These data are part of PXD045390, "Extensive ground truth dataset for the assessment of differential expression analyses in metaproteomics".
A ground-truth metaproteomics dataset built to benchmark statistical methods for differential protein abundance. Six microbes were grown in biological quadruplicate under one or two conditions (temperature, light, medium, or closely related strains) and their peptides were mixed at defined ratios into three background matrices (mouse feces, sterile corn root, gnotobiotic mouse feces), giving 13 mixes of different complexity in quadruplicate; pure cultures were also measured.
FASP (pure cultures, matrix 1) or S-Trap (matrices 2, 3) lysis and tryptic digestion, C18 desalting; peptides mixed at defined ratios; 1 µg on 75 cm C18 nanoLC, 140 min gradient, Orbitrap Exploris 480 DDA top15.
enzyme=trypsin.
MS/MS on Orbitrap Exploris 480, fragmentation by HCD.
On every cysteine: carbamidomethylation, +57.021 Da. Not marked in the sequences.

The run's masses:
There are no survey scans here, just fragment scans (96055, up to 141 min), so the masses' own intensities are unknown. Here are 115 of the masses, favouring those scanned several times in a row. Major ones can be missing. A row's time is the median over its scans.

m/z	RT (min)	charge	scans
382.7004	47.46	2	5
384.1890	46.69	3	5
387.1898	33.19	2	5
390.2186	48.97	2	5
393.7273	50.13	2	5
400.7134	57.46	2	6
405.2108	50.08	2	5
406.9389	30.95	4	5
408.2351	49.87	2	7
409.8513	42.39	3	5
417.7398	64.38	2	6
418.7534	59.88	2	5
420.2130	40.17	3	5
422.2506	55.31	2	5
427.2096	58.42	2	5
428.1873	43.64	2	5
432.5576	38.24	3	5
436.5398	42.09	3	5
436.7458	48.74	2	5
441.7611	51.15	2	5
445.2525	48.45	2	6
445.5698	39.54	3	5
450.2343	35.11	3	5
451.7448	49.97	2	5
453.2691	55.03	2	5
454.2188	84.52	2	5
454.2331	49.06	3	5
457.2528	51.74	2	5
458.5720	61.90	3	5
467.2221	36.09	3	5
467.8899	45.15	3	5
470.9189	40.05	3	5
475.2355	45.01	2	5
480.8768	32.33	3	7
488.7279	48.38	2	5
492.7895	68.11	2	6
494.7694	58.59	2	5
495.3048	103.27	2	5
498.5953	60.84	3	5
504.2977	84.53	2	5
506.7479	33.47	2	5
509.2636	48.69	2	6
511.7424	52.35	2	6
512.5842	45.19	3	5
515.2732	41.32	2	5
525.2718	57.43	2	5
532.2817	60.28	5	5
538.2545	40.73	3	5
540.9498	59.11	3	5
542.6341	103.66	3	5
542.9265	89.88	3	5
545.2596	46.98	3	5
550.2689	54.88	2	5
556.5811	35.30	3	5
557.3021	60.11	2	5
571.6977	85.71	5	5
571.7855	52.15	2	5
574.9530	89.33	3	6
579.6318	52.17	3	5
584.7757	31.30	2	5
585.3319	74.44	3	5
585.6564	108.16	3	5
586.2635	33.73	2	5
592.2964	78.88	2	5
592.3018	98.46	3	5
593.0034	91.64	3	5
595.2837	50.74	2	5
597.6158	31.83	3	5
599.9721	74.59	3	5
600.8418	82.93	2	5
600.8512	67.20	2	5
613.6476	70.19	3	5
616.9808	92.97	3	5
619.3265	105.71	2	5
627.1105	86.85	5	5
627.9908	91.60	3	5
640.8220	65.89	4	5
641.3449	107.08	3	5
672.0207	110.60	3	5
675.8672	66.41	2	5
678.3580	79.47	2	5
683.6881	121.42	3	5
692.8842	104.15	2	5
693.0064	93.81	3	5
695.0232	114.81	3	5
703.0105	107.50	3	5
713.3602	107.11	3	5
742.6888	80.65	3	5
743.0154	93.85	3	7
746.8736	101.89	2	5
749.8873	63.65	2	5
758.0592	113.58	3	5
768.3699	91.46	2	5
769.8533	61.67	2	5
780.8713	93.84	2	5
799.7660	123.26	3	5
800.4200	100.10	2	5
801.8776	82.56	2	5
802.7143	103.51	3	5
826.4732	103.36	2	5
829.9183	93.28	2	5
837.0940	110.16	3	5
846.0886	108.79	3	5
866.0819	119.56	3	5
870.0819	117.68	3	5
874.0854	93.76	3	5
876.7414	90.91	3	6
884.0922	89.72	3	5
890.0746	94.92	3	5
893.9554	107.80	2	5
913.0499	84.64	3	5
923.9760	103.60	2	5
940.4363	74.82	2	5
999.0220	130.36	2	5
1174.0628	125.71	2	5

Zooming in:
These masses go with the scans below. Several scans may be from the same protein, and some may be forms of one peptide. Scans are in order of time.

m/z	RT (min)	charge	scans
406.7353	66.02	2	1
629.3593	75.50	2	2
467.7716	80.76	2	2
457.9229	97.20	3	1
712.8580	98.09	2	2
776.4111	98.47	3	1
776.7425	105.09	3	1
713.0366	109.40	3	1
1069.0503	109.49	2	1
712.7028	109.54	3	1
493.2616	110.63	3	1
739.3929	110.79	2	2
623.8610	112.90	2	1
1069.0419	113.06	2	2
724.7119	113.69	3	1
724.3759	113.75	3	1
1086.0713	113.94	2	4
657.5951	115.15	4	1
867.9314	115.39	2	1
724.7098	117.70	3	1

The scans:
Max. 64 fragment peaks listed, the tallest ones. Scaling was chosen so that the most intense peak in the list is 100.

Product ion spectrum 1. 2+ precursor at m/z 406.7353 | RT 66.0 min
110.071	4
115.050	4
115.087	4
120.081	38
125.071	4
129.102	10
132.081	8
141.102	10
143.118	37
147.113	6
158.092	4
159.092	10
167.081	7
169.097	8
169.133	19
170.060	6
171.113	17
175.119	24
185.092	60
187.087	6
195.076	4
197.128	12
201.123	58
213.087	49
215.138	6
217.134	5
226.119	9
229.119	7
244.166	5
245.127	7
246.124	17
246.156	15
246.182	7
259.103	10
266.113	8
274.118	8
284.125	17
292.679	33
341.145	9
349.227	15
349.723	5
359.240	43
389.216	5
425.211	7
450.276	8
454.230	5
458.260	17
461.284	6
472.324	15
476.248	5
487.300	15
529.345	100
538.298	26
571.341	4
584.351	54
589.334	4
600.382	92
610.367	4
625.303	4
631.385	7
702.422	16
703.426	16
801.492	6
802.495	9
Proposed peptide: DPAGLLAR
Certainty: almost certain
Alternative assignments: none
From: Mannitol dehydrogenase (RL0098, Q1MN66, Rhizobium johnstonii)
Peak labels:
110.071	4	?
115.050	4	?
115.087	4	?
120.081	38	?
125.071	4	?
129.102	10	?
132.081	8	?
141.102	10	int. PA-CO
143.118	37	int. GL-CO
147.113	6	?
158.092	4	y1-NH3
159.092	10	?
167.081	7	?
169.097	8	int. PA
169.133	19	?
170.060	6	?
171.113	17	int. GL
175.119	24	y1
185.092	60	a2
187.087	6	?
195.076	4	b2-H2O
197.128	12	?
201.123	58	?
213.087	49	b2
215.138	6	?
217.134	5	?
226.119	9	int. PAG
229.119	7	?
244.166	5	?
245.127	7	?
246.124	17	?
246.156	15	y2
246.182	7	?
259.103	10	?
266.113	8	b3-H2O
274.118	8	?
284.125	17	b3
292.679	33	?
341.145	9	b4
349.227	15	?
349.723	5	?
359.240	43	y3
389.216	5	?
425.211	7	?
450.276	8	?
454.230	5	b5
458.260	17	?
461.284	6	?
472.324	15	y4
476.248	5	?
487.300	15	?
529.345	100	y5
538.298	26	?
571.341	4	?
584.351	54	?
589.334	4	?
600.382	92	y6
610.367	4	?
625.303	4	?
631.385	7	?
702.422	16	?
703.426	16	?
801.492	6	?
802.495	9	?

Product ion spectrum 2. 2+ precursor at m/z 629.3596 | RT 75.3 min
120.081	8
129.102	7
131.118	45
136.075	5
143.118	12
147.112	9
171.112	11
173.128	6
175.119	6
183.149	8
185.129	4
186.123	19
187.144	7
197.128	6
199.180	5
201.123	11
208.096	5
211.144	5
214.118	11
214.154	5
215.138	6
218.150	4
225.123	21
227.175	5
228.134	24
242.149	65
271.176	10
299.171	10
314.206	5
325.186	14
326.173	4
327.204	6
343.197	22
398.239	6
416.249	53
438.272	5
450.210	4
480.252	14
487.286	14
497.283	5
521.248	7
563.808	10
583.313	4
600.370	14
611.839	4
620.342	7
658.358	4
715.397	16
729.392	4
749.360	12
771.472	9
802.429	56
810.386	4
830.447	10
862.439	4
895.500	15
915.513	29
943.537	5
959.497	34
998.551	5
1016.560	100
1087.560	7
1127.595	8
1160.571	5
Proposed peptide: LQTLSDLAPTAK
Certainty: almost certain
Alternative assignments: none
From: Mannitol dehydrogenase (RL0098, Q1MN66, Rhizobium johnstonii)
Peak labels:
120.081	8	?
129.102	7	y1-H2O
131.118	45	?
136.075	5	?
143.118	12	?
147.112	9	y1
171.112	11	?
173.128	6	?
175.119	6	?
183.149	8	?
185.129	4	int. LA
186.123	19	?
187.144	7	int. TL-CO
197.128	6	int. TL-H2O
199.180	5	?
201.123	11	y2-NH3
208.096	5	?
211.144	5	?
214.118	11	?
214.154	5	a2
215.138	6	int. TL
218.150	4	y2
225.123	21	b2-NH3
227.175	5	?
228.134	24	?
242.149	65	b2
271.176	10	?
299.171	10	?
314.206	5	?
325.186	14	b3-H2O
326.173	4	b3-NH3
327.204	6	?
343.197	22	b3
398.239	6	y4-H2O
416.249	53	y4
438.272	5	b4-H2O
450.210	4	?
480.252	14	?
487.286	14	y5
497.283	5	?
521.248	7	?
563.808	10	y11-H2O 2+
583.313	4	?
600.370	14	y6
611.839	4	?
620.342	7	?
658.358	4	?
715.397	16	y7
729.392	4	?
749.360	12	?
771.472	9	?
802.429	56	y8
810.386	4	?
830.447	10	?
862.439	4	?
895.500	15	?
915.513	29	y9
943.537	5	?
959.497	34	?
998.551	5	y10-H2O
1016.560	100	y10
1087.560	7	?
1127.595	8	y11-NH3
1160.571	5	?
Likely also present: AVGAPIEVAGM(ox)AR, 2+, precursor 629.33. Ions: b2 171.112, y1 175.119, b3 228.134, b4 299.171, y4 450.210, y5 521.248, y7 749.360, y8 862.439, y9 959.497, y11 1087.560

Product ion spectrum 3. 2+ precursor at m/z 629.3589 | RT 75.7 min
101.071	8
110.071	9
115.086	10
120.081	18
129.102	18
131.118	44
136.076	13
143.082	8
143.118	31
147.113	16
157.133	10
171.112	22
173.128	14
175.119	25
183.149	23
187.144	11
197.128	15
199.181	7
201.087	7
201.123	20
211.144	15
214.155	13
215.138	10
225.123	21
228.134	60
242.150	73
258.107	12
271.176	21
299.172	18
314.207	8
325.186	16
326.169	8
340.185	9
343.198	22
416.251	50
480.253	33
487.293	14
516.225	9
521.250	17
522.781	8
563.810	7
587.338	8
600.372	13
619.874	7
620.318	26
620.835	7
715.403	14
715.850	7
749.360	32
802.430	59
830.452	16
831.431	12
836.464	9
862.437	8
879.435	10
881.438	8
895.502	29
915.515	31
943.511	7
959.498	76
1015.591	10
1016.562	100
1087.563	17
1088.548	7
The same precursor as scan 2 and at about the same time. Shared peaks include that scan's b3, y1, y4, y6, y7, y8, y9 and y10.
Proposed peptide: LQTLSDLAPTAK
Certainty: almost certain
Alternative assignments: none
From: Mannitol dehydrogenase (RL0098, Q1MN66, Rhizobium johnstonii)
Peak labels:
101.071	8	imm(Q)
110.071	9	?
115.086	10	?
120.081	18	?
129.102	18	y1-H2O
131.118	44	?
136.076	13	?
143.082	8	?
143.118	31	?
147.113	16	y1
157.133	10	?
171.112	22	?
173.128	14	?
175.119	25	?
183.149	23	?
187.144	11	?
197.128	15	?
199.181	7	?
201.087	7	?
201.123	20	y2-NH3
211.144	15	?
214.155	13	a2
215.138	10	?
225.123	21	b2-NH3
228.134	60	?
242.150	73	b2
258.107	12	?
271.176	21	?
299.172	18	?
314.207	8	?
325.186	16	b3-H2O
326.169	8	b3-NH3
340.185	9	?
343.198	22	b3
416.251	50	y4
480.253	33	?
487.293	14	?
516.225	9	?
521.250	17	?
522.781	8	?
563.810	7	y11-H2O 2+
587.338	8	?
600.372	13	y6
619.874	7	?
620.318	26	?
620.835	7	?
715.403	14	y7
715.850	7	?
749.360	32	?
802.430	59	y8
830.452	16	?
831.431	12	?
836.464	9	?
862.437	8	?
879.435	10	?
881.438	8	?
895.502	29	?
915.515	31	y9
943.511	7	?
959.498	76	?
1015.591	10	?
1016.562	100	y10
1087.563	17	?
1088.548	7	?
Likely also present: AVGAPIEVAGM(ox)AR, 2+, precursor 629.33. Ions: b2 171.112, y1 175.119, b3 228.134, b4 299.172, y5 521.250, y6 620.318, y7 749.360, y9 959.498, y11 1087.563

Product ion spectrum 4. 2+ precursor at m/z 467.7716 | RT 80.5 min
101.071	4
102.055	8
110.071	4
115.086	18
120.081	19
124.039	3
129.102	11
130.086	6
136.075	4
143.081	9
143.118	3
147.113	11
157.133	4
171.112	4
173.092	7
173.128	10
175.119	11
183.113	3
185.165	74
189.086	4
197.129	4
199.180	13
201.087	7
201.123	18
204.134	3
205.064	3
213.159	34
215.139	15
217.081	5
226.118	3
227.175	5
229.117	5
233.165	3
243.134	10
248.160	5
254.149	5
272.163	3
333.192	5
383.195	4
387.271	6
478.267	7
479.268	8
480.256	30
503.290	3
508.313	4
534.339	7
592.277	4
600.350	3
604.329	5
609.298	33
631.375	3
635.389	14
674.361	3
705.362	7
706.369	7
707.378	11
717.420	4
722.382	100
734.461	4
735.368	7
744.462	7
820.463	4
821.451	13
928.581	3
Proposed peptide: LVLEFASR
Certainty: almost certain
Alternative assignments: none
From: Mannitol dehydrogenase (RL0098, Q1MN66, Rhizobium johnstonii)
Peak labels:
101.071	4	?
102.055	8	imm(E)
110.071	4	?
115.086	18	?
120.081	19	imm(F)
124.039	3	?
129.102	11	?
130.086	6	?
136.075	4	?
143.081	9	?
143.118	3	?
147.113	11	?
157.133	4	?
171.112	4	?
173.092	7	?
173.128	10	?
175.119	11	y1
183.113	3	?
185.165	74	a2
189.086	4	?
197.129	4	?
199.180	13	?
201.087	7	?
201.123	18	?
204.134	3	?
205.064	3	?
213.159	34	b2
215.139	15	int. LE-CO
217.081	5	?
226.118	3	?
227.175	5	?
229.117	5	?
233.165	3	?
243.134	10	int. LE
248.160	5	?
254.149	5	?
272.163	3	?
333.192	5	y3
383.195	4	?
387.271	6	?
478.267	7	?
479.268	8	?
480.256	30	y4
503.290	3	?
508.313	4	?
534.339	7	?
592.277	4	y5-NH3
600.350	3	?
604.329	5	?
609.298	33	y5
631.375	3	?
635.389	14	?
674.361	3	?
705.362	7	y6-NH3
706.369	7	?
707.378	11	?
717.420	4	?
722.382	100	y6
734.461	4	?
735.368	7	?
744.462	7	?
820.463	4	?
821.451	13	y7
928.581	3	?

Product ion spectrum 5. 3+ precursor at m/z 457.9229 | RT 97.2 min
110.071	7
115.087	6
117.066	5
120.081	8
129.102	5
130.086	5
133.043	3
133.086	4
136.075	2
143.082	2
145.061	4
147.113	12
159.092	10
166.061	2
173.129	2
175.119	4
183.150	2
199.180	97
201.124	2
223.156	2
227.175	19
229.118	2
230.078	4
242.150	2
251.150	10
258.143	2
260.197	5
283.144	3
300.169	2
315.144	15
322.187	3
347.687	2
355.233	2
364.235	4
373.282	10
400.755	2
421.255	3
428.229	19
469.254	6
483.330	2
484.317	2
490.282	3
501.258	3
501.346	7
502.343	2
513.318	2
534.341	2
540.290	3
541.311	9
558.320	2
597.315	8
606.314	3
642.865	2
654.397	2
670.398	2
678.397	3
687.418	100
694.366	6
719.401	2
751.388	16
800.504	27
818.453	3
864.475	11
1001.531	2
Proposed peptide: SGILHLGPGAFFR
Certainty: almost certain
Alternative assignments: none
From: Mannitol dehydrogenase (RL0098, Q1MN66, Rhizobium johnstonii)
Peak labels:
110.071	7	imm(H)
115.087	6	?
117.066	5	a2
120.081	8	imm(F)
129.102	5	?
130.086	5	?
133.043	3	?
133.086	4	?
136.075	2	?
143.082	2	?
145.061	4	b2
147.113	12	?
159.092	10	?
166.061	2	?
173.129	2	?
175.119	4	y1
183.150	2	?
199.180	97	?
201.124	2	?
223.156	2	?
227.175	19	?
229.118	2	?
230.078	4	?
242.150	2	?
251.150	10	?
258.143	2	b3
260.197	5	?
283.144	3	?
300.169	2	?
315.144	15	?
322.187	3	y2
347.687	2	y6 2+
355.233	2	?
364.235	4	?
373.282	10	?
400.755	2	?
421.255	3	?
428.229	19	?
469.254	6	y3
483.330	2	?
484.317	2	?
490.282	3	b5-H2O
501.258	3	?
501.346	7	?
502.343	2	?
513.318	2	?
534.341	2	?
540.290	3	y4
541.311	9	?
558.320	2	?
597.315	8	y5
606.314	3	?
642.865	2	y12 2+
654.397	2	?
670.398	2	?
678.397	3	b7
687.418	100	?
694.366	6	y6
719.401	2	?
751.388	16	y7
800.504	27	?
818.453	3	?
864.475	11	y8
1001.531	2	y9

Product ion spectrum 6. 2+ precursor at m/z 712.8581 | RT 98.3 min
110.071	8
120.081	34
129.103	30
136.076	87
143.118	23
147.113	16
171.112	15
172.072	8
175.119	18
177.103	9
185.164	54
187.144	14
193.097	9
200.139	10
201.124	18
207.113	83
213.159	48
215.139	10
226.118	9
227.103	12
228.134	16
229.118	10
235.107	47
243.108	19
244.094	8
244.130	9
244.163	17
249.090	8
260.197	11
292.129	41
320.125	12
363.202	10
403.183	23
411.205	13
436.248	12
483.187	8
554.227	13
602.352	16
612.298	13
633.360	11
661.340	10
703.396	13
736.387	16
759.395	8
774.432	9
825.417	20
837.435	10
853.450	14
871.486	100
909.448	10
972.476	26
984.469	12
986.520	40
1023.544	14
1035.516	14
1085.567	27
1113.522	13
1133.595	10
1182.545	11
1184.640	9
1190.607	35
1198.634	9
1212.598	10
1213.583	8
Proposed peptide: AYGFDPATGGLDLK
Certainty: almost certain
Alternative assignments: none
From: Mannitol dehydrogenase (RL0098, Q1MN66, Rhizobium johnstonii)
Peak labels:
110.071	8	?
120.081	34	imm(F)
129.103	30	y1-H2O
136.076	87	imm(Y)
143.118	23	int. GL-CO
147.113	16	y1
171.112	15	int. GL
172.072	8	?
175.119	18	?
177.103	9	?
185.164	54	?
187.144	14	?
193.097	9	?
200.139	10	?
201.124	18	int. LD-CO
207.113	83	a2
213.159	48	?
215.139	10	?
226.118	9	?
227.103	12	?
228.134	16	int. GGL
229.118	10	int. LD
235.107	47	b2
243.108	19	?
244.094	8	?
244.130	9	?
244.163	17	?
249.090	8	?
260.197	11	y2
292.129	41	b3
320.125	12	int. GFD
363.202	10	?
403.183	23	?
411.205	13	?
436.248	12	y9 2+
483.187	8	int. YGFD
554.227	13	b5
602.352	16	y6
612.298	13	?
633.360	11	?
661.340	10	?
703.396	13	y7
736.387	16	?
759.395	8	?
774.432	9	y8
825.417	20	?
837.435	10	?
853.450	14	?
871.486	100	y9
909.448	10	?
972.476	26	?
984.469	12	?
986.520	40	y10
1023.544	14	?
1035.516	14	?
1085.567	27	?
1113.522	13	?
1133.595	10	y11
1182.545	11	?
1184.640	9	?
1190.607	35	y12
1198.634	9	?
1212.598	10	?
1213.583	8	?

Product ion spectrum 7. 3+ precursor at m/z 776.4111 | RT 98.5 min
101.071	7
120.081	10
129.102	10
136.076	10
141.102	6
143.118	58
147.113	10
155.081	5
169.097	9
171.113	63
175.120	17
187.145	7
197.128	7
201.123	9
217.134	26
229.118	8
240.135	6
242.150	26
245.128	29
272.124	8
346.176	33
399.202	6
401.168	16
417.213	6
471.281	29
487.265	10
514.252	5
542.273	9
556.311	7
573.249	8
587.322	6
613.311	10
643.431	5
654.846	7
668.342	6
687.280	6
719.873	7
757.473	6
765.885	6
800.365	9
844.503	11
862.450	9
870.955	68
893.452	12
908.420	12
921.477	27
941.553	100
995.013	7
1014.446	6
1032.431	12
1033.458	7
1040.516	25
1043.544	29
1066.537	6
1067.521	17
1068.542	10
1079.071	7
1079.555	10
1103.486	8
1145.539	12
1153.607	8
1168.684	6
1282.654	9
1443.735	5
Proposed peptide: GIAPFTPLSCDNLPSNGAVLKR
Certainty: almost certain
Alternative assignments: none
From: Mannitol dehydrogenase (RL0098, Q1MN66, Rhizobium johnstonii)
Peak labels:
101.071	7	?
120.081	10	imm(F)
129.102	10	?
136.076	10	?
141.102	6	int. AP-CO
143.118	58	a2
147.113	10	?
155.081	5	?
169.097	9	int. AP
171.113	63	b2
175.120	17	y1
187.145	7	?
197.128	7	?
201.123	9	int. LS
217.134	26	int. PF-CO
229.118	8	?
240.135	6	?
242.150	26	b3
245.128	29	int. PF
272.124	8	?
346.176	33	int. PFT
399.202	6	?
401.168	16	?
417.213	6	int. APFT
471.281	29	y9 2+
487.265	10	?
514.252	5	?
542.273	9	?
556.311	7	int. PFTPL
573.249	8	?
587.322	6	b6
613.311	10	?
643.431	5	y6
654.846	7	?
668.342	6	?
687.280	6	int. PLSCDN
719.873	7	?
757.473	6	y7
765.885	6	y14 2+
800.365	9	?
844.503	11	y8
862.450	9	y16-NH3 2+
870.955	68	y16 2+
893.452	12	?
908.420	12	?
921.477	27	y17 2+
941.553	100	y9
995.013	7	y18 2+
1014.446	6	?
1032.431	12	?
1033.458	7	?
1040.516	25	?
1043.544	29	y19 2+
1066.537	6	?
1067.521	17	?
1068.542	10	b21-NH3 2+
1079.071	7	y20 2+
1079.555	10	?
1103.486	8	?
1145.539	12	?
1153.607	8	?
1168.684	6	y11
1282.654	9	?
1443.735	5	y13
Likely also present: DGVEIFYKDWGPK, 2+, precursor 777.39. Ions: y1 147.113, b3 272.124, b4 401.168, y4 487.265, b5 514.252, y7 893.452, y8 1040.516, y9 1153.607, y10 1282.654

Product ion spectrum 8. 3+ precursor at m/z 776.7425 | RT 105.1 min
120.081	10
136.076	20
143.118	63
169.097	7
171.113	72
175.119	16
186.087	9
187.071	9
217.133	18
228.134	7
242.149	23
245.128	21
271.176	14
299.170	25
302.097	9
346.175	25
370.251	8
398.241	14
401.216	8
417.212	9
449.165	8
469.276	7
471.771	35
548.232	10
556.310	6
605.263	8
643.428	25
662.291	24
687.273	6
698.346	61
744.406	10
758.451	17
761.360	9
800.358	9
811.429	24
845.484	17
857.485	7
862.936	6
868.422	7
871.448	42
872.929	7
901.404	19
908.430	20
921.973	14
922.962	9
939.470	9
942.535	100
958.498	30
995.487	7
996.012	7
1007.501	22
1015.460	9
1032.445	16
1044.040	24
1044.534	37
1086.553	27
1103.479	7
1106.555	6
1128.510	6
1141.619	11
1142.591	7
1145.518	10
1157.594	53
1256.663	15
Relative to scan 7, the neutral mass is about 0.99 Da heavier. Recurring here: that scan's b2, b3, y1 and y6. Shifted by that mass, divided by the ion's charge: that scan's y7 to 758.451, y8 to 845.484, y9 to 942.535, y9 2+ to 471.771, y16 2+ to 871.448.
Proposed peptide: GIAPFTPLSCDNLPSN(deam)GAVLKR
Certainty: almost certain
Alternative assignments: none
From: Mannitol dehydrogenase (RL0098, Q1MN66, Rhizobium johnstonii)
Peak labels:
120.081	10	imm(F)
136.076	20	?
143.118	63	a2
169.097	7	int. AP
171.113	72	b2
175.119	16	y1
186.087	9	?
187.071	9	?
217.133	18	int. PF-CO
228.134	7	int. NL
242.149	23	b3
245.128	21	int. PF
271.176	14	?
299.170	25	?
302.097	9	?
346.175	25	int. PFT
370.251	8	?
398.241	14	?
401.216	8	?
417.212	9	int. APFT
449.165	8	?
469.276	7	?
471.771	35	y9 2+
548.232	10	?
556.310	6	int. PFTPL
605.263	8	?
643.428	25	y6
662.291	24	?
687.273	6	int. PLSCDN
698.346	61	?
744.406	10	?
758.451	17	y7
761.360	9	?
800.358	9	?
811.429	24	?
845.484	17	y8
857.485	7	?
862.936	6	y16-NH3 2+
868.422	7	?
871.448	42	y16 2+
872.929	7	?
901.404	19	?
908.430	20	?
921.973	14	y17 2+
922.962	9	?
939.470	9	?
942.535	100	y9
958.498	30	?
995.487	7	?
996.012	7	?
1007.501	22	?
1015.460	9	?
1032.445	16	?
1044.040	24	y19 2+
1044.534	37	y19 2+ isotope
1086.553	27	?
1103.479	7	?
1106.555	6	?
1128.510	6	?
1141.619	11	?
1142.591	7	?
1145.518	10	?
1157.594	53	?
1256.663	15	?

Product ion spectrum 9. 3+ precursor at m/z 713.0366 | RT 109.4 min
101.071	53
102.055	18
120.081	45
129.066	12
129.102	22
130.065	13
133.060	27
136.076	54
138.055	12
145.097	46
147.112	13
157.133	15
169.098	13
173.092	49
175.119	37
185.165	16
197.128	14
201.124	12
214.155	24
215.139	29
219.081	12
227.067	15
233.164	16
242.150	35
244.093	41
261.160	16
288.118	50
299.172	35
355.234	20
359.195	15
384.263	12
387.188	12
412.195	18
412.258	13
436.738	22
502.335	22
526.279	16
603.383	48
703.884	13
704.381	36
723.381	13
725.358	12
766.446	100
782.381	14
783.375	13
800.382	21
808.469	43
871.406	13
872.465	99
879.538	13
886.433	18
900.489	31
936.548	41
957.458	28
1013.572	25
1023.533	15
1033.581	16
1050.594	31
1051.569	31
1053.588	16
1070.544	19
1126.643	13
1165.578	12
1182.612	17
Proposed peptide: TADVADNLSAQNGLYTTLIR as its M+1 isotope
Certainty: highly likely
Alternative assignments: none
From: Mannitol dehydrogenase (RL0098, Q1MN66, Rhizobium johnstonii)
Peak labels:
101.071	53	imm(Q)
102.055	18	?
120.081	45	?
129.066	12	?
129.102	22	?
130.065	13	?
133.060	27	?
136.076	54	imm(Y)
138.055	12	?
145.097	46	a2
147.112	13	?
157.133	15	?
169.098	13	?
173.092	49	b2
175.119	37	y1
185.165	16	?
197.128	14	?
201.124	12	?
214.155	24	?
215.139	29	?
219.081	12	?
227.067	15	?
233.164	16	?
242.150	35	?
244.093	41	?
261.160	16	?
288.118	50	b3
299.172	35	?
355.234	20	?
359.195	15	a4
384.263	12	y3-NH3
387.188	12	b4
412.195	18	?
412.258	13	?
436.738	22	?
502.335	22	y4
526.279	16	?
603.383	48	y5
703.884	13	?
704.381	36	?
723.381	13	?
725.358	12	?
766.446	100	y6
782.381	14	?
783.375	13	?
800.382	21	b8
808.469	43	?
871.406	13	?
872.465	99	?
879.538	13	y7
886.433	18	?
900.489	31	?
936.548	41	y8
957.458	28	?
1013.572	25	?
1023.533	15	?
1033.581	16	?
1050.594	31	y9
1051.569	31	?
1053.588	16	?
1070.544	19	?
1126.643	13	?
1165.578	12	?
1182.612	17	?

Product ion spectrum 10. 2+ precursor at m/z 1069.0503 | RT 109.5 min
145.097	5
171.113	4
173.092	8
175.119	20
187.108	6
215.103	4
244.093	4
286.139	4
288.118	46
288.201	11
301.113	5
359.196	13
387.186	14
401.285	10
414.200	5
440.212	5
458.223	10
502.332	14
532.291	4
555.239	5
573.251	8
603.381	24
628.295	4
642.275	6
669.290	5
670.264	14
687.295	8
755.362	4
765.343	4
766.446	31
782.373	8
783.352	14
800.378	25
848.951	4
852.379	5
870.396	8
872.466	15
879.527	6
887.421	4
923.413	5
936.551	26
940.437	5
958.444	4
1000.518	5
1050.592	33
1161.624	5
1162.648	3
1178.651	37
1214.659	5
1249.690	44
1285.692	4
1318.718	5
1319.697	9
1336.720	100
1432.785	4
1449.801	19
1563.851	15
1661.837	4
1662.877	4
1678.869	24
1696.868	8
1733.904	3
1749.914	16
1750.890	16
Proposed peptide: TADVADNLSAQNGLYTTLIR as its M+1 isotope
Certainty: almost certain
Alternative assignments: none
From: Mannitol dehydrogenase (RL0098, Q1MN66, Rhizobium johnstonii)
Peak labels:
145.097	5	a2
171.113	4	int. VA
173.092	8	b2
175.119	20	y1
187.108	6	int. DV-CO
215.103	4	int. DV
244.093	4	?
286.139	4	int. ADV
288.118	46	b3
288.201	11	y2
301.113	5	int. ADN
359.196	13	?
387.186	14	b4
401.285	10	y3
414.200	5	int. ADNL
440.212	5	b5-H2O
458.223	10	b5
502.332	14	y4
532.291	4	?
555.239	5	b6-H2O
573.251	8	b6
603.381	24	y5
628.295	4	?
642.275	6	?
669.290	5	b7-H2O
670.264	14	b7-NH3
687.295	8	b7
755.362	4	?
765.343	4	?
766.446	31	y6
782.373	8	b8-H2O
783.352	14	b8-NH3
800.378	25	b8
848.951	4	?
852.379	5	?
870.396	8	?
872.466	15	?
879.527	6	y7
887.421	4	?
923.413	5	?
936.551	26	y8
940.437	5	b10-H2O
958.444	4	b10
1000.518	5	?
1050.592	33	y9
1161.624	5	y10-NH3
1162.648	3	?
1178.651	37	y10
1214.659	5	?
1249.690	44	y11
1285.692	4	?
1318.718	5	y12-H2O
1319.697	9	y12-NH3
1336.720	100	y12
1432.785	4	y13-NH3
1449.801	19	y13
1563.851	15	y14
1661.837	4	y15-NH3
1662.877	4	?
1678.869	24	y15
1696.868	8	?
1733.904	3	?
1749.914	16	y16
1750.890	16	?

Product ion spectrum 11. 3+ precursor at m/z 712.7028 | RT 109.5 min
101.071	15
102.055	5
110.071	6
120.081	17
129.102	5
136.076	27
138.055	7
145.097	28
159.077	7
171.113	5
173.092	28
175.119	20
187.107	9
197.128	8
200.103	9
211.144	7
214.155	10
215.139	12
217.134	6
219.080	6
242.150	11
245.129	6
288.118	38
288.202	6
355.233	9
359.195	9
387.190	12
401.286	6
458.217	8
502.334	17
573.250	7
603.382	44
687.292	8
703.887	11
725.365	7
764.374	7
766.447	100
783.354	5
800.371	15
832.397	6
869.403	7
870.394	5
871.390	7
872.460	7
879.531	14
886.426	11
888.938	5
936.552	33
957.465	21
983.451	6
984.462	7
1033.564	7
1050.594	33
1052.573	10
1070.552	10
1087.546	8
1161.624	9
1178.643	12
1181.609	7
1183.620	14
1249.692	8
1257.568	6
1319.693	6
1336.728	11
Proposed peptide: TADVADNLSAQNGLYTTLIR
Certainty: almost certain
Alternative assignments: none
From: Mannitol dehydrogenase (RL0098, Q1MN66, Rhizobium johnstonii)
Peak labels:
101.071	15	imm(Q)
102.055	5	?
110.071	6	?
120.081	17	?
129.102	5	?
136.076	27	imm(Y)
138.055	7	?
145.097	28	a2
159.077	7	int. SA
171.113	5	int. VA
173.092	28	b2
175.119	20	y1
187.107	9	?
197.128	8	int. TL-H2O
200.103	9	int. AQ
211.144	7	?
214.155	10	?
215.139	12	int. TL
217.134	6	?
219.080	6	?
242.150	11	?
245.129	6	?
288.118	38	b3
288.202	6	y2
355.233	9	?
359.195	9	?
387.190	12	b4
401.286	6	y3
458.217	8	?
502.334	17	y4
573.250	7	b6
603.382	44	y5
687.292	8	b7
703.887	11	?
725.365	7	?
764.374	7	?
766.447	100	y6
783.354	5	b8-NH3
800.371	15	b8
832.397	6	?
869.403	7	b9-H2O
870.394	5	?
871.390	7	?
872.460	7	?
879.531	14	y7
886.426	11	?
888.938	5	?
936.552	33	y8
957.465	21	?
983.451	6	?
984.462	7	?
1033.564	7	y9-NH3
1050.594	33	y9
1052.573	10	?
1070.552	10	?
1087.546	8	?
1161.624	9	y10-NH3
1178.643	12	y10
1181.609	7	?
1183.620	14	?
1249.692	8	y11
1257.568	6	b13
1319.693	6	y12-NH3
1336.728	11	y12

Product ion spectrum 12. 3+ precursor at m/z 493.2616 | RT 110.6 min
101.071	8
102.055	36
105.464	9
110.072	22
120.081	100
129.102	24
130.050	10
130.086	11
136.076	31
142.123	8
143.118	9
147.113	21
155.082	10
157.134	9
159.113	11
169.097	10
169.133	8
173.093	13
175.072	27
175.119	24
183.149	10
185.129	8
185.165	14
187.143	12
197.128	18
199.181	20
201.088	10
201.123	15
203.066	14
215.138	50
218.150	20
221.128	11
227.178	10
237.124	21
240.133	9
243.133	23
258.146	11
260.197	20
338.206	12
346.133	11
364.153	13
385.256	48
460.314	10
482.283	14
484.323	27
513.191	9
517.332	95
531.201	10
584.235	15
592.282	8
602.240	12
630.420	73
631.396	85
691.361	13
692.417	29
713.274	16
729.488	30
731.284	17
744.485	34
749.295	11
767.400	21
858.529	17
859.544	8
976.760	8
Proposed peptide: DSSGTTAEVIGSILK
Certainty: almost certain
Alternative assignments: none
From: Mannitol dehydrogenase (RL0098, Q1MN66, Rhizobium johnstonii)
Peak labels:
101.071	8	?
102.055	36	imm(E)
105.464	9	?
110.072	22	?
120.081	100	?
129.102	24	y1-H2O
130.050	10	?
130.086	11	y1-NH3
136.076	31	?
142.123	8	?
143.118	9	?
147.113	21	y1
155.082	10	?
157.134	9	?
159.113	11	?
169.097	10	?
169.133	8	?
173.093	13	?
175.072	27	a2
175.119	24	?
183.149	10	?
185.129	8	?
185.165	14	?
187.143	12	y3 2+
197.128	18	?
199.181	20	?
201.088	10	?
201.123	15	?
203.066	14	b2
215.138	50	?
218.150	20	?
221.128	11	?
227.178	10	?
237.124	21	?
240.133	9	int. IGS-H2O
243.133	23	?
258.146	11	int. IGS
260.197	20	y2
338.206	12	?
346.133	11	?
364.153	13	?
385.256	48	?
460.314	10	y4
482.283	14	?
484.323	27	?
513.191	9	?
517.332	95	y5
531.201	10	b6-H2O
584.235	15	?
592.282	8	?
602.240	12	b7-H2O
630.420	73	y6
631.396	85	?
691.361	13	?
692.417	29	?
713.274	16	?
729.488	30	y7
731.284	17	b8-H2O
744.485	34	?
749.295	11	b8
767.400	21	?
858.529	17	y8
859.544	8	?
976.760	8	?

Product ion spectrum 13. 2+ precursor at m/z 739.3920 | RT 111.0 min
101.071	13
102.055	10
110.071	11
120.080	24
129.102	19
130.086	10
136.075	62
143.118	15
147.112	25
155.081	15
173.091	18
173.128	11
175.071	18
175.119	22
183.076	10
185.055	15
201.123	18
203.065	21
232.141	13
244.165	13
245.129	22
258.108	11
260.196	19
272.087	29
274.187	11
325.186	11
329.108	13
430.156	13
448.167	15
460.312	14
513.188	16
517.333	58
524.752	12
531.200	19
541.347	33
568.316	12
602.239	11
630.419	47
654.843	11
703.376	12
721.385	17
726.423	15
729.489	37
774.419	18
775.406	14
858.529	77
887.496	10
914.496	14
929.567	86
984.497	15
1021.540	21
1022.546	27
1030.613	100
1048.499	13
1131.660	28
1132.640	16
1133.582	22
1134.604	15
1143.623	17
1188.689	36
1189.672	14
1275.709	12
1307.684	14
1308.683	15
The same neutral mass as scan 12, at another charge and at about the same time. The peaks in common include that scan's b2, y1, y2, y4, y5, y6, y7 and y8.
Proposed peptide: DSSGTTAEVIGSILK
Certainty: almost certain
Alternative assignments: none
From: Mannitol dehydrogenase (RL0098, Q1MN66, Rhizobium johnstonii)
Peak labels:
101.071	13	?
102.055	10	imm(E)
110.071	11	?
120.080	24	?
129.102	19	y1-H2O
130.086	10	y1-NH3
136.075	62	?
143.118	15	?
147.112	25	y1
155.081	15	int. TA-H2O
173.091	18	int. TA
173.128	11	int. SI-CO
175.071	18	a2
175.119	22	?
183.076	10	?
185.055	15	b2-H2O
201.123	18	int. SI
203.065	21	b2
232.141	13	?
244.165	13	?
245.129	22	?
258.108	11	?
260.196	19	y2
272.087	29	b3-H2O
274.187	11	?
325.186	11	?
329.108	13	b4-H2O
430.156	13	b5-H2O
448.167	15	b5
460.312	14	y4
513.188	16	?
517.333	58	y5
524.752	12	?
531.200	19	b6-H2O
541.347	33	?
568.316	12	?
602.239	11	b7-H2O
630.419	47	y6
654.843	11	?
703.376	12	?
721.385	17	?
726.423	15	?
729.489	37	y7
774.419	18	?
775.406	14	?
858.529	77	y8
887.496	10	?
914.496	14	?
929.567	86	y9
984.497	15	?
1021.540	21	?
1022.546	27	?
1030.613	100	y10
1048.499	13	?
1131.660	28	y11
1132.640	16	?
1133.582	22	?
1134.604	15	?
1143.623	17	?
1188.689	36	y12
1189.672	14	?
1275.709	12	y13
1307.684	14	?
1308.683	15	?

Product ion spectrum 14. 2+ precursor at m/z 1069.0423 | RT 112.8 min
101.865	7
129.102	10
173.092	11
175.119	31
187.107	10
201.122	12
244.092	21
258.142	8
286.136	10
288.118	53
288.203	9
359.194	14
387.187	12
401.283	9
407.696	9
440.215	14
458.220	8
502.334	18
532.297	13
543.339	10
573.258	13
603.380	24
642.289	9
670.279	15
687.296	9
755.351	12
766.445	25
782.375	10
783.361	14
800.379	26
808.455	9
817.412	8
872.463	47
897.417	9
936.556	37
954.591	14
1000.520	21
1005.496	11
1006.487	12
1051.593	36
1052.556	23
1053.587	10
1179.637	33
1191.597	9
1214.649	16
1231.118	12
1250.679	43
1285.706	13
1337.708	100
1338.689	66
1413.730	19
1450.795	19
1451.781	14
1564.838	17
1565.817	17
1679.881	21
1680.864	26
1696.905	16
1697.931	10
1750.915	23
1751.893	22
Compared with scan 11, the neutral mass is about 0.98 Da heavier. Recurring here: that scan's b8, y1, y2, y3, y4, y5, y6 and y8. Shifted by that mass: that scan's y9 to 1051.593, y10 to 1179.637, y11 to 1250.679, y12 to 1337.708.
Proposed peptide: TADVADNLSAQN(deam)GLYTTLIR
Certainty: almost certain
Alternative assignments: none
From: Mannitol dehydrogenase (RL0098, Q1MN66, Rhizobium johnstonii)
Peak labels:
101.865	7	?
129.102	10	?
173.092	11	b2
175.119	31	y1
187.107	10	?
201.122	12	int. LS
244.092	21	int. QN(deam)
258.142	8	?
286.136	10	?
288.118	53	b3
288.203	9	y2
359.194	14	a4
387.187	12	b4
401.283	9	y3
407.696	9	?
440.215	14	b5-H2O
458.220	8	b5
502.334	18	y4
532.297	13	?
543.339	10	?
573.258	13	b6
603.380	24	y5
642.289	9	?
670.279	15	b7-NH3
687.296	9	b7
755.351	12	?
766.445	25	y6
782.375	10	b8-H2O
783.361	14	b8-NH3
800.379	26	b8
808.455	9	?
817.412	8	?
872.463	47	?
897.417	9	?
936.556	37	y8
954.591	14	?
1000.520	21	?
1005.496	11	?
1006.487	12	?
1051.593	36	y9
1052.556	23	?
1053.587	10	?
1179.637	33	y10
1191.597	9	?
1214.649	16	?
1231.118	12	?
1250.679	43	y11
1285.706	13	?
1337.708	100	y12
1338.689	66	?
1413.730	19	?
1450.795	19	y13
1451.781	14	?
1564.838	17	y14
1565.817	17	?
1679.881	21	y15
1680.864	26	?
1696.905	16	?
1697.931	10	?
1750.915	23	y16
1751.893	22	?

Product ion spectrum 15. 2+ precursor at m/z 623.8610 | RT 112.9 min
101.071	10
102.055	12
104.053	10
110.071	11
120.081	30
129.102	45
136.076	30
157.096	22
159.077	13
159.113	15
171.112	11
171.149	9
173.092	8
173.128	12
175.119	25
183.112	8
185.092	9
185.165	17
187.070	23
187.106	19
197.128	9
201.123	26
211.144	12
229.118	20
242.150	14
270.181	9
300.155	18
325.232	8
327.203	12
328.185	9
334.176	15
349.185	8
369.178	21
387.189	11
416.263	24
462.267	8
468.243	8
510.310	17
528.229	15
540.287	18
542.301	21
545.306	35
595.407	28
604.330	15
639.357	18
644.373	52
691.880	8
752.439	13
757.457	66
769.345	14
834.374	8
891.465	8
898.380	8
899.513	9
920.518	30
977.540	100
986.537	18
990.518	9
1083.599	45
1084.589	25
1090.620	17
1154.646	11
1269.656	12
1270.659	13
Proposed peptide: GVIGYLVEGLAR
Certainty: almost certain
Alternative assignments: none
From: Mannitol dehydrogenase (RL0098, Q1MN66, Rhizobium johnstonii)
Peak labels:
101.071	10	?
102.055	12	imm(E)
104.053	10	?
110.071	11	?
120.081	30	?
129.102	45	a2
136.076	30	imm(Y)
157.096	22	b2
159.077	13	?
159.113	15	?
171.112	11	?
171.149	9	?
173.092	8	?
173.128	12	?
175.119	25	y1
183.112	8	?
185.092	9	?
185.165	17	?
187.070	23	?
187.106	19	?
197.128	9	?
201.123	26	?
211.144	12	?
229.118	20	?
242.150	14	int. GLA
270.181	9	b3
300.155	18	?
325.232	8	?
327.203	12	b4
328.185	9	?
334.176	15	int. IGY
349.185	8	?
369.178	21	?
387.189	11	?
416.263	24	y4
462.267	8	?
468.243	8	?
510.310	17	?
528.229	15	?
540.287	18	?
542.301	21	?
545.306	35	y5
595.407	28	?
604.330	15	?
639.357	18	?
644.373	52	y6
691.880	8	?
752.439	13	?
757.457	66	y7
769.345	14	?
834.374	8	?
891.465	8	?
898.380	8	?
899.513	9	?
920.518	30	y8
977.540	100	y9
986.537	18	?
990.518	9	?
1083.599	45	?
1084.589	25	?
1090.620	17	y10
1154.646	11	?
1269.656	12	?
1270.659	13	?
Likely also present: ADLSVIDAPSFLVHEVR, 3+, precursor 623.33. Ions: b2 187.070, b3 300.155, b4 387.189, y4 540.287, y5 639.357, y6 752.439, y7 899.513, y8 986.537, y9 1083.599, y11 1269.656

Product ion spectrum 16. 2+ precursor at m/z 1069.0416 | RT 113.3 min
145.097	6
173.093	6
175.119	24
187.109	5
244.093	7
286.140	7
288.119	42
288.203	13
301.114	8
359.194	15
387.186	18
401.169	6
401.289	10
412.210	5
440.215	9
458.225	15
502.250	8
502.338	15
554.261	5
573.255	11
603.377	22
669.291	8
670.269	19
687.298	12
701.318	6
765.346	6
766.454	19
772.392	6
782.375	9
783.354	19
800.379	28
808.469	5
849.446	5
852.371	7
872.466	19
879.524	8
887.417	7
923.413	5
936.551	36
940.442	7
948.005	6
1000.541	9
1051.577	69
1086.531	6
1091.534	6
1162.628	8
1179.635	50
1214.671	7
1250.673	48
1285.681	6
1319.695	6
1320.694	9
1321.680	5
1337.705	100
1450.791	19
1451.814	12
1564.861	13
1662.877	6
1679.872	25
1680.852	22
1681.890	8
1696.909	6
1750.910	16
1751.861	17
Same precursor as scan 14. The peaks in common include that scan's y9, y10, y11, y12, y13, y14, y15 and y16.
Proposed peptide: TADVADNLSAQN(deam)GLYTTLIR
Certainty: almost certain
Alternative assignments: none
From: Mannitol dehydrogenase (RL0098, Q1MN66, Rhizobium johnstonii)
Peak labels:
145.097	6	a2
173.093	6	b2
175.119	24	y1
187.109	5	?
244.093	7	int. QN(deam)
286.140	7	int. ADV
288.119	42	b3
288.203	13	y2
301.114	8	int. ADN
359.194	15	a4
387.186	18	b4
401.169	6	int. DVAD
401.289	10	y3
412.210	5	?
440.215	9	b5-H2O
458.225	15	b5
502.250	8	?
502.338	15	y4
554.261	5	?
573.255	11	b6
603.377	22	y5
669.291	8	b7-H2O
670.269	19	b7-NH3
687.298	12	b7
701.318	6	?
765.346	6	?
766.454	19	y6
772.392	6	?
782.375	9	b8-H2O
783.354	19	b8-NH3
800.379	28	b8
808.469	5	?
849.446	5	?
852.371	7	?
872.466	19	?
879.524	8	y7
887.417	7	b9
923.413	5	?
936.551	36	y8
940.442	7	b10-H2O
948.005	6	?
1000.541	9	?
1051.577	69	y9
1086.531	6	?
1091.534	6	?
1162.628	8	y10-NH3
1179.635	50	y10
1214.671	7	?
1250.673	48	y11
1285.681	6	?
1319.695	6	y12-H2O
1320.694	9	y12-NH3
1321.680	5	?
1337.705	100	y12
1450.791	19	y13
1451.814	12	?
1564.861	13	y14
1662.877	6	?
1679.872	25	y15
1680.852	22	?
1681.890	8	?
1696.909	6	?
1750.910	16	y16
1751.861	17	?

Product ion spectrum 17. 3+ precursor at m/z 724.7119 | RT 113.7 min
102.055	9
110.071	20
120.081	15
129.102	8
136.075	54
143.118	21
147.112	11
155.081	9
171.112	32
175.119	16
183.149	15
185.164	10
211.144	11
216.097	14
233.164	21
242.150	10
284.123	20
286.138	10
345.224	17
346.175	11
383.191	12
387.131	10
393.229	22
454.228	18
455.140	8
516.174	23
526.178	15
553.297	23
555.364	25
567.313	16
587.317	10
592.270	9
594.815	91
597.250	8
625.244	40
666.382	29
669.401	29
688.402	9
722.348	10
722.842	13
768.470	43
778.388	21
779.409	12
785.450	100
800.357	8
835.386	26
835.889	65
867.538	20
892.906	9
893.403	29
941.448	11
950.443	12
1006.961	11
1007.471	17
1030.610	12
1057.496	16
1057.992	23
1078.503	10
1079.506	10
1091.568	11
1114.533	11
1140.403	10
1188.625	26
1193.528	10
Proposed peptide: GIAPFTPLSCDNLPSNGAVLK as its M+1 isotope
Certainty: highly likely
Alternative assignments: none
From: Mannitol dehydrogenase (RL0098, Q1MN66, Rhizobium johnstonii)
Peak labels:
102.055	9	?
110.071	20	?
120.081	15	imm(F)
129.102	8	y1-H2O
136.075	54	?
143.118	21	a2
147.112	11	y1
155.081	9	?
171.112	32	b2
175.119	16	?
183.149	15	?
185.164	10	?
211.144	11	?
216.097	14	?
233.164	21	?
242.150	10	b3
284.123	20	?
286.138	10	?
345.224	17	?
346.175	11	?
383.191	12	?
387.131	10	?
393.229	22	y8 2+
454.228	18	?
455.140	8	?
516.174	23	?
526.178	15	?
553.297	23	?
555.364	25	?
567.313	16	?
587.317	10	b6
592.270	9	?
594.815	91	?
597.250	8	?
625.244	40	?
666.382	29	?
669.401	29	?
688.402	9	y7
722.348	10	?
722.842	13	?
768.470	43	?
778.388	21	?
779.409	12	?
785.450	100	y8
800.357	8	?
835.386	26	?
835.889	65	?
867.538	20	?
892.906	9	?
893.403	29	?
941.448	11	?
950.443	12	?
1006.961	11	?
1007.471	17	?
1030.610	12	?
1057.496	16	?
1057.992	23	?
1078.503	10	?
1079.506	10	?
1091.568	11	?
1114.533	11	?
1140.403	10	?
1188.625	26	?
1193.528	10	?

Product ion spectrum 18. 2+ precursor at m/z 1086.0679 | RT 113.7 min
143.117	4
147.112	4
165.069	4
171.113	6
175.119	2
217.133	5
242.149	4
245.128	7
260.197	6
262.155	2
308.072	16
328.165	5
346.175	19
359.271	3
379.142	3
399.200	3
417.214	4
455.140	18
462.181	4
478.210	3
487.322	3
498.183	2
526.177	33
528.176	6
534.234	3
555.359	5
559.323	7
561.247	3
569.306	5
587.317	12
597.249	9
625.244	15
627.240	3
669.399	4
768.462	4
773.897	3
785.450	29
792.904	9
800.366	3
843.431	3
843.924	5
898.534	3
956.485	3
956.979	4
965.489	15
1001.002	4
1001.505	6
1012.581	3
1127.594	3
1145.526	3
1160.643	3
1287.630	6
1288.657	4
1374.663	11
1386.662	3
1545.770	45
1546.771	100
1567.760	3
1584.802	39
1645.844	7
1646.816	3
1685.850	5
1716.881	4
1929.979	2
Against scan 7, this peptide measures about 156.09 Da lighter. Shared peaks include scan 7's b2, b3 and b6. Moved by the same mass, divided by the ion's charge: that scan's y9 to 785.450 (y8 here), y11 to 1012.581 (y10 here), y13 to 1287.630 (y12 here), y16 2+ to 792.904 (y15 2+ here), y17 2+ to 843.431 (y16 2+ here).
Proposed peptide: GIAPFTPLSCDNLPSNGAVLK
Certainty: almost certain
Alternative assignments: none
From: Mannitol dehydrogenase (RL0098, Q1MN66, Rhizobium johnstonii)
Peak labels:
143.117	4	a2
147.112	4	y1
165.069	4	?
171.113	6	b2
175.119	2	?
217.133	5	?
242.149	4	b3
245.128	7	?
260.197	6	y2
262.155	2	?
308.072	16	?
328.165	5	int. PFT-H2O
346.175	19	int. PFT
359.271	3	?
379.142	3	?
399.200	3	?
417.214	4	int. APFT
455.140	18	?
462.181	4	?
478.210	3	?
487.322	3	y5
498.183	2	?
526.177	33	?
528.176	6	?
534.234	3	?
555.359	5	?
559.323	7	a6
561.247	3	?
569.306	5	b6-H2O
587.317	12	b6
597.249	9	?
625.244	15	?
627.240	3	?
669.399	4	?
768.462	4	?
773.897	3	?
785.450	29	y8
792.904	9	y15 2+
800.366	3	?
843.431	3	y16 2+
843.924	5	?
898.534	3	y9
956.485	3	y18-H2O 2+
956.979	4	y18-NH3 2+
965.489	15	y18 2+
1001.002	4	y19 2+
1001.505	6	y19 2+ isotope
1012.581	3	y10
1127.594	3	y11
1145.526	3	?
1160.643	3	?
1287.630	6	y12
1288.657	4	?
1374.663	11	y13
1386.662	3	b13
1545.770	45	?
1546.771	100	?
1567.760	3	y15-NH3
1584.802	39	y15
1645.844	7	?
1646.816	3	?
1685.850	5	y16
1716.881	4	?
1929.979	2	y18
Likely also present: M(ox)CFAVPCEEYVVNPVLAR, 2+, precursor 1085.51. Ions: y1 175.119, b2 308.072, b3 455.140, b4 526.177, y5 555.359, b5 625.244, y6 669.399, y13 1545.770

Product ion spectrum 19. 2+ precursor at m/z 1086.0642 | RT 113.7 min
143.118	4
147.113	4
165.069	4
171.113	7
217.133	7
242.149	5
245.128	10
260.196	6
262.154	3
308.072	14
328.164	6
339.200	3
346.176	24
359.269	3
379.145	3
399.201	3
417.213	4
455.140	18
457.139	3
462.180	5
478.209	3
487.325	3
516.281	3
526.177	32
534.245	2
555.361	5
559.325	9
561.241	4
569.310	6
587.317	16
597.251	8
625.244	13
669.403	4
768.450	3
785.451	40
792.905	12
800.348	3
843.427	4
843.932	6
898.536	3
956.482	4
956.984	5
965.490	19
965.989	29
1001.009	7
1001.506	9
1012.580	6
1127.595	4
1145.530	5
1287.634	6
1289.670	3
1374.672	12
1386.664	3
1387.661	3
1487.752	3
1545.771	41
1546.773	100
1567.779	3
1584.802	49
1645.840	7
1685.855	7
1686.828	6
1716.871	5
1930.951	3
The same precursor as scan 18 and at about the same time. Shared peaks include that scan's y12, y13, y15, y15 2+, y16, y16 2+, y18 2+ and y19 2+.
Proposed peptide: GIAPFTPLSCDNLPSNGAVLK
Certainty: almost certain
Alternative assignments: none
From: Mannitol dehydrogenase (RL0098, Q1MN66, Rhizobium johnstonii)
Peak labels:
143.118	4	a2
147.113	4	y1
165.069	4	?
171.113	7	b2
217.133	7	?
242.149	5	b3
245.128	10	?
260.196	6	y2
262.154	3	?
308.072	14	?
328.164	6	int. PFT-H2O
339.200	3	b4
346.176	24	int. PFT
359.269	3	y3
379.145	3	?
399.201	3	?
417.213	4	int. APFT
455.140	18	?
457.139	3	?
462.180	5	?
478.209	3	?
487.325	3	y5
516.281	3	?
526.177	32	?
534.245	2	?
555.361	5	?
559.325	9	a6
561.241	4	?
569.310	6	b6-H2O
587.317	16	b6
597.251	8	?
625.244	13	?
669.403	4	?
768.450	3	?
785.451	40	y8
792.905	12	y15 2+
800.348	3	?
843.427	4	y16 2+
843.932	6	y16 2+ isotope
898.536	3	y9
956.482	4	y18-H2O 2+
956.984	5	y18-NH3 2+
965.490	19	y18 2+
965.989	29	y18 2+ isotope
1001.009	7	y19 2+
1001.506	9	y19 2+ isotope
1012.580	6	y10
1127.595	4	y11
1145.530	5	?
1287.634	6	y12
1289.670	3	?
1374.672	12	y13
1386.664	3	b13
1387.661	3	b13 isotope
1487.752	3	y14
1545.771	41	?
1546.773	100	?
1567.779	3	y15-NH3
1584.802	49	y15
1645.840	7	?
1685.855	7	y16
1686.828	6	?
1716.871	5	?
1930.951	3	?
Likely also present: M(ox)CFAVPCEEYVVNPVLAR, 2+, precursor 1085.51. Ions: b2 308.072, b3 455.140, b4 526.177, y5 555.361, b5 625.244, y6 669.403, y13 1545.771

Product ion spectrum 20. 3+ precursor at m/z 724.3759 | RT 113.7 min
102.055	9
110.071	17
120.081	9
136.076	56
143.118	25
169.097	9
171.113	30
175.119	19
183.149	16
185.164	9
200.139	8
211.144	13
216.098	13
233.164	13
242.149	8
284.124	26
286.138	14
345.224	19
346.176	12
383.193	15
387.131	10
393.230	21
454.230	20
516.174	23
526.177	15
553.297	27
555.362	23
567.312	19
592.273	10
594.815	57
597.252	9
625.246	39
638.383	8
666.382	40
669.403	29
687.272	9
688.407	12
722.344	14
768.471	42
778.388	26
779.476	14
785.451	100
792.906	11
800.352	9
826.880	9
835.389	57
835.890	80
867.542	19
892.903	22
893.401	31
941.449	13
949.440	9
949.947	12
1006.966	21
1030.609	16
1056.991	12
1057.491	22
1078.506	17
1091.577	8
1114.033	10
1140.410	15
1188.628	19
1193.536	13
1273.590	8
The same neutral mass as scan 19, at another charge and at about the same time. The peaks in common include that scan's b2, b3, y8 and y15 2+.
Proposed peptide: GIAPFTPLSCDNLPSNGAVLK
Certainty: highly likely
Alternative assignments: none
From: Mannitol dehydrogenase (RL0098, Q1MN66, Rhizobium johnstonii)
Peak labels:
102.055	9	?
110.071	17	?
120.081	9	imm(F)
136.076	56	?
143.118	25	a2
169.097	9	?
171.113	30	b2
175.119	19	?
183.149	16	?
185.164	9	?
200.139	8	?
211.144	13	?
216.098	13	?
233.164	13	?
242.149	8	b3
284.124	26	?
286.138	14	?
345.224	19	?
346.176	12	?
383.193	15	?
387.131	10	?
393.230	21	y8 2+
454.230	20	?
516.174	23	?
526.177	15	?
553.297	27	?
555.362	23	?
567.312	19	?
592.273	10	?
594.815	57	?
597.252	9	?
625.246	39	?
638.383	8	?
666.382	40	?
669.403	29	?
687.272	9	?
688.407	12	?
722.344	14	?
768.471	42	?
778.388	26	?
779.476	14	?
785.451	100	y8
792.906	11	y15 2+
800.352	9	?
826.880	9	?
835.389	57	?
835.890	80	?
867.542	19	?
892.903	22	?
893.401	31	?
941.449	13	?
949.440	9	?
949.947	12	?
1006.966	21	?
1030.609	16	?
1056.991	12	?
1057.491	22	?
1078.506	17	?
1091.577	8	?
1114.033	10	?
1140.410	15	?
1188.628	19	?
1193.536	13	?
1273.590	8	b12
Likely also present: LPADVAVITNIDPEHLDHYGNFDAVR, 4+, precursor 723.61. Ions: y1 175.119, b2 211.144, y3 345.224, b6 567.312, b7 666.382, y7 778.388, y8 941.449, y9 1078.506, y10 1193.536

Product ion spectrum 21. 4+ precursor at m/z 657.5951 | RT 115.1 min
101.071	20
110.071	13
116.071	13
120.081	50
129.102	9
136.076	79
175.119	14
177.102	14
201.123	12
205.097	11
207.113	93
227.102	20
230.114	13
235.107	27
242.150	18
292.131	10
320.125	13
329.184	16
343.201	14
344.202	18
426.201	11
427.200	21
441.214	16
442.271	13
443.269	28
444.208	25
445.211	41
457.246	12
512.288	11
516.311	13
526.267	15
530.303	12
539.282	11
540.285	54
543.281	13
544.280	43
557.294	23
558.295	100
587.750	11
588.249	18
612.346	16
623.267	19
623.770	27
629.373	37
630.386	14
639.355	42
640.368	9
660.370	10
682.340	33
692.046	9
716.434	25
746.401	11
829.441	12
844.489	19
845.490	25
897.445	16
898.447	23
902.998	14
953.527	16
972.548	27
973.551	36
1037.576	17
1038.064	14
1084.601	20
Against scan 6, the neutral mass is about 1202.65 Da heavier. Recurring here: scan 6's b2 and b3. Shifted by that mass, divided by the ion's charge: that scan's y9 2+ to 1037.576 (y20 2+ here).
Proposed peptide: AYGFDPATGGLDLKHPDIVADLVSR
Certainty: highly likely
Alternative assignments: none
From: Mannitol dehydrogenase (RL0098, Q1MN66, Rhizobium johnstonii)
Peak labels:
101.071	20	?
110.071	13	imm(H)
116.071	13	?
120.081	50	imm(F)
129.102	9	?
136.076	79	imm(Y)
175.119	14	y1
177.102	14	?
201.123	12	?
205.097	11	?
207.113	93	a2
227.102	20	?
230.114	13	int. ATG
235.107	27	b2
242.150	18	?
292.131	10	b3
320.125	13	int. GFD
329.184	16	int. TGGL
343.201	14	?
344.202	18	?
426.201	11	?
427.200	21	?
441.214	16	?
442.271	13	?
443.269	28	?
444.208	25	?
445.211	41	?
457.246	12	?
512.288	11	?
516.311	13	?
526.267	15	?
530.303	12	?
539.282	11	?
540.285	54	?
543.281	13	?
544.280	43	?
557.294	23	?
558.295	100	?
587.750	11	?
588.249	18	?
612.346	16	?
623.267	19	?
623.770	27	?
629.373	37	?
630.386	14	?
639.355	42	?
640.368	9	?
660.370	10	y6
682.340	33	?
692.046	9	y20 3+
716.434	25	?
746.401	11	?
829.441	12	?
844.489	19	?
845.490	25	?
897.445	16	?
898.447	23	?
902.998	14	y17 2+
953.527	16	y18 2+
972.548	27	?
973.551	36	?
1037.576	17	y20 2+
1038.064	14	?
1084.601	20	y10
Likely also present: AGIAANVDNAVQQSLEVIR, 3+, precursor 656.69. Ions: b3 242.150, y4 516.311, y6 716.434, y7 844.489, b10 897.445, y8 972.548

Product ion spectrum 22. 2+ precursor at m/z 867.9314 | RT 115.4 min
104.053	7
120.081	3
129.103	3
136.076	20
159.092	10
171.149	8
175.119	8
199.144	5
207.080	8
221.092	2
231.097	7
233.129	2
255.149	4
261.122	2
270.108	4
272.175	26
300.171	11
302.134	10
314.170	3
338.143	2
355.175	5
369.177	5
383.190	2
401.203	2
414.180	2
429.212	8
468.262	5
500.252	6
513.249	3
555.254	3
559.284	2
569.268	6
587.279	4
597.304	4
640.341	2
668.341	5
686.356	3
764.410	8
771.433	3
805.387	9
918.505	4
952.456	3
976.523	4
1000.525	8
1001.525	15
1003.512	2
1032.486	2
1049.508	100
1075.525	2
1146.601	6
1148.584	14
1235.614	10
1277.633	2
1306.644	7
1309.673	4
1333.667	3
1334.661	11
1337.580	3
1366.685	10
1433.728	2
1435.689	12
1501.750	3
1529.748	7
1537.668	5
Proposed peptide: WIEASVPFPSTMVDR
Certainty: almost certain
Alternative assignments: none
From: Mannitol dehydrogenase (RL0098, Q1MN66, Rhizobium johnstonii)
Peak labels:
104.053	7	imm(M)
120.081	3	imm(F)
129.103	3	?
136.076	20	?
159.092	10	imm(W)
171.149	8	?
175.119	8	y1
199.144	5	?
207.080	8	?
221.092	2	?
231.097	7	?
233.129	2	?
255.149	4	?
261.122	2	?
270.108	4	?
272.175	26	a2
300.171	11	b2
302.134	10	?
314.170	3	int. IEA
338.143	2	?
355.175	5	?
369.177	5	?
383.190	2	?
401.203	2	int. IEAS
414.180	2	?
429.212	8	b3
468.262	5	?
500.252	6	b4
513.249	3	?
555.254	3	?
559.284	2	a5
569.268	6	b5-H2O
587.279	4	b5
597.304	4	?
640.341	2	?
668.341	5	b6-H2O
686.356	3	b6
764.410	8	?
771.433	3	?
805.387	9	y7
918.505	4	?
952.456	3	y8
976.523	4	?
1000.525	8	?
1001.525	15	?
1003.512	2	?
1032.486	2	y9-NH3
1049.508	100	y9
1075.525	2	?
1146.601	6	?
1148.584	14	y10
1235.614	10	y11
1277.633	2	?
1306.644	7	y12
1309.673	4	?
1333.667	3	?
1334.661	11	?
1337.580	3	?
1366.685	10	?
1433.728	2	?
1435.689	12	y13
1501.750	3	?
1529.748	7	?
1537.668	5	?
Likely also present: VVSLTDRFPMYGYMG, 2+, precursor 868.41. Ions: b2 199.144, y2 207.080, b7 771.433, b8 918.505, b10 1146.601, b12 1366.685, b13 1529.748

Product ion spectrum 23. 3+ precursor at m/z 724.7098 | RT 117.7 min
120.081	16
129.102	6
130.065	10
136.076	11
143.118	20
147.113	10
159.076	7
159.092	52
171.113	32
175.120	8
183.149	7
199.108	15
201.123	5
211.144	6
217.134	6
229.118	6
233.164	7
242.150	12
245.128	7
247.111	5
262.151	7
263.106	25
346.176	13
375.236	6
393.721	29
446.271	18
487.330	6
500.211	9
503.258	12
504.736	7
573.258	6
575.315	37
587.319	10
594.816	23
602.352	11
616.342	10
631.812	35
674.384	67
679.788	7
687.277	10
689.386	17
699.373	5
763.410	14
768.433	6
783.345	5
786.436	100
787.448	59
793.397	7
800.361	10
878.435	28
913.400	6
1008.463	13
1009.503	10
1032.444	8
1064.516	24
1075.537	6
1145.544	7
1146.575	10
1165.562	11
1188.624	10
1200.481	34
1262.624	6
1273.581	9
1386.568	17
Relative to scan 18, this peptide measures about 0.99 Da heavier. Shared peaks include scan 18's b2, b3, b6 and y1. Shifted by that mass, divided by the ion's charge: scan 18's y8 to 786.436, y15 2+ to 793.397.
Proposed peptide: GIAPFTPLSCDNLPSN(deam)GAVLK
Certainty: highly likely
Alternative assignments: none
From: Mannitol dehydrogenase (RL0098, Q1MN66, Rhizobium johnstonii)
Peak labels:
120.081	16	imm(F)
129.102	6	y1-H2O
130.065	10	?
136.076	11	?
143.118	20	a2
147.113	10	y1
159.076	7	?
159.092	52	?
171.113	32	b2
175.120	8	?
183.149	7	?
199.108	15	?
201.123	5	?
211.144	6	?
217.134	6	?
229.118	6	?
233.164	7	?
242.150	12	b3
245.128	7	?
247.111	5	?
262.151	7	?
263.106	25	?
346.176	13	int. PFT
375.236	6	?
393.721	29	y8 2+
446.271	18	?
487.330	6	?
500.211	9	?
503.258	12	?
504.736	7	?
573.258	6	?
575.315	37	?
587.319	10	b6
594.816	23	?
602.352	11	y6
616.342	10	?
631.812	35	?
674.384	67	?
679.788	7	?
687.277	10	int. PLSCDN
689.386	17	y7
699.373	5	?
763.410	14	?
768.433	6	?
783.345	5	?
786.436	100	y8
787.448	59	?
793.397	7	y15 2+
800.361	10	?
878.435	28	?
913.400	6	?
1008.463	13	?
1009.503	10	?
1032.444	8	?
1064.516	24	?
1075.537	6	?
1145.544	7	?
1146.575	10	?
1165.562	11	?
1188.624	10	?
1200.481	34	?
1262.624	6	?
1273.581	9	b12
1386.568	17	?

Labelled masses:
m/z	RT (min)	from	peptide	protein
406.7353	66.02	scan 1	DPAGLLAR	Mannitol dehydrogenase (Q1MN66)
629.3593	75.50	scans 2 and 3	LQTLSDLAPTAK	Mannitol dehydrogenase (Q1MN66)
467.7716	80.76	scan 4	LVLEFASR	Mannitol dehydrogenase (Q1MN66)
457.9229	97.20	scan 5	SGILHLGPGAFFR	Mannitol dehydrogenase (Q1MN66)
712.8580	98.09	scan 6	AYGFDPATGGLDLK	Mannitol dehydrogenase (Q1MN66)
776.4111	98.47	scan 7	GIAPFTPLSCDNLPSNGAVLKR	Mannitol dehydrogenase (Q1MN66)
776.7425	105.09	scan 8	GIAPFTPLSCDNLPSN(deam)GAVLKR	Mannitol dehydrogenase (Q1MN66)
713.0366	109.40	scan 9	TADVADNLSAQNGLYTTLIR as its M+1 isotope	Mannitol dehydrogenase (Q1MN66)
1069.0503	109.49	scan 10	TADVADNLSAQNGLYTTLIR as its M+1 isotope	Mannitol dehydrogenase (Q1MN66)
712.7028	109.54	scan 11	TADVADNLSAQNGLYTTLIR	Mannitol dehydrogenase (Q1MN66)
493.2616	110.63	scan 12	DSSGTTAEVIGSILK	Mannitol dehydrogenase (Q1MN66)
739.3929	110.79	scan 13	DSSGTTAEVIGSILK	Mannitol dehydrogenase (Q1MN66)
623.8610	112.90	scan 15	GVIGYLVEGLAR	Mannitol dehydrogenase (Q1MN66)
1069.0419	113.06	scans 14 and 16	TADVADNLSAQN(deam)GLYTTLIR	Mannitol dehydrogenase (Q1MN66)
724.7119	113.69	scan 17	GIAPFTPLSCDNLPSNGAVLK as its M+1 isotope	Mannitol dehydrogenase (Q1MN66)
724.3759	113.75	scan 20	GIAPFTPLSCDNLPSNGAVLK	Mannitol dehydrogenase (Q1MN66)
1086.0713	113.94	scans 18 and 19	GIAPFTPLSCDNLPSNGAVLK	Mannitol dehydrogenase (Q1MN66)
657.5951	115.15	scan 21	AYGFDPATGGLDLKHPDIVADLVSR	Mannitol dehydrogenase (Q1MN66)
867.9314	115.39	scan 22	WIEASVPFPSTMVDR	Mannitol dehydrogenase (Q1MN66)
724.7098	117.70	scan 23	GIAPFTPLSCDNLPSN(deam)GAVLK	Mannitol dehydrogenase (Q1MN66)

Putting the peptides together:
- Scans 1, 2, 3, 4, 5, 6, 7, 8, 9, 10, 11, 12, 13, 14, 15, 16, 17, 18, 19, 20, 21, 22 and 23: 12 peptides of Mannitol dehydrogenase (RL0098, Q1MN66, Rhizobium johnstonii). These scans cover residues 5-16, 27-39, 66-100, 107-114, 131-155, 160-171, 176-205 and 213-227 of its 485 residues.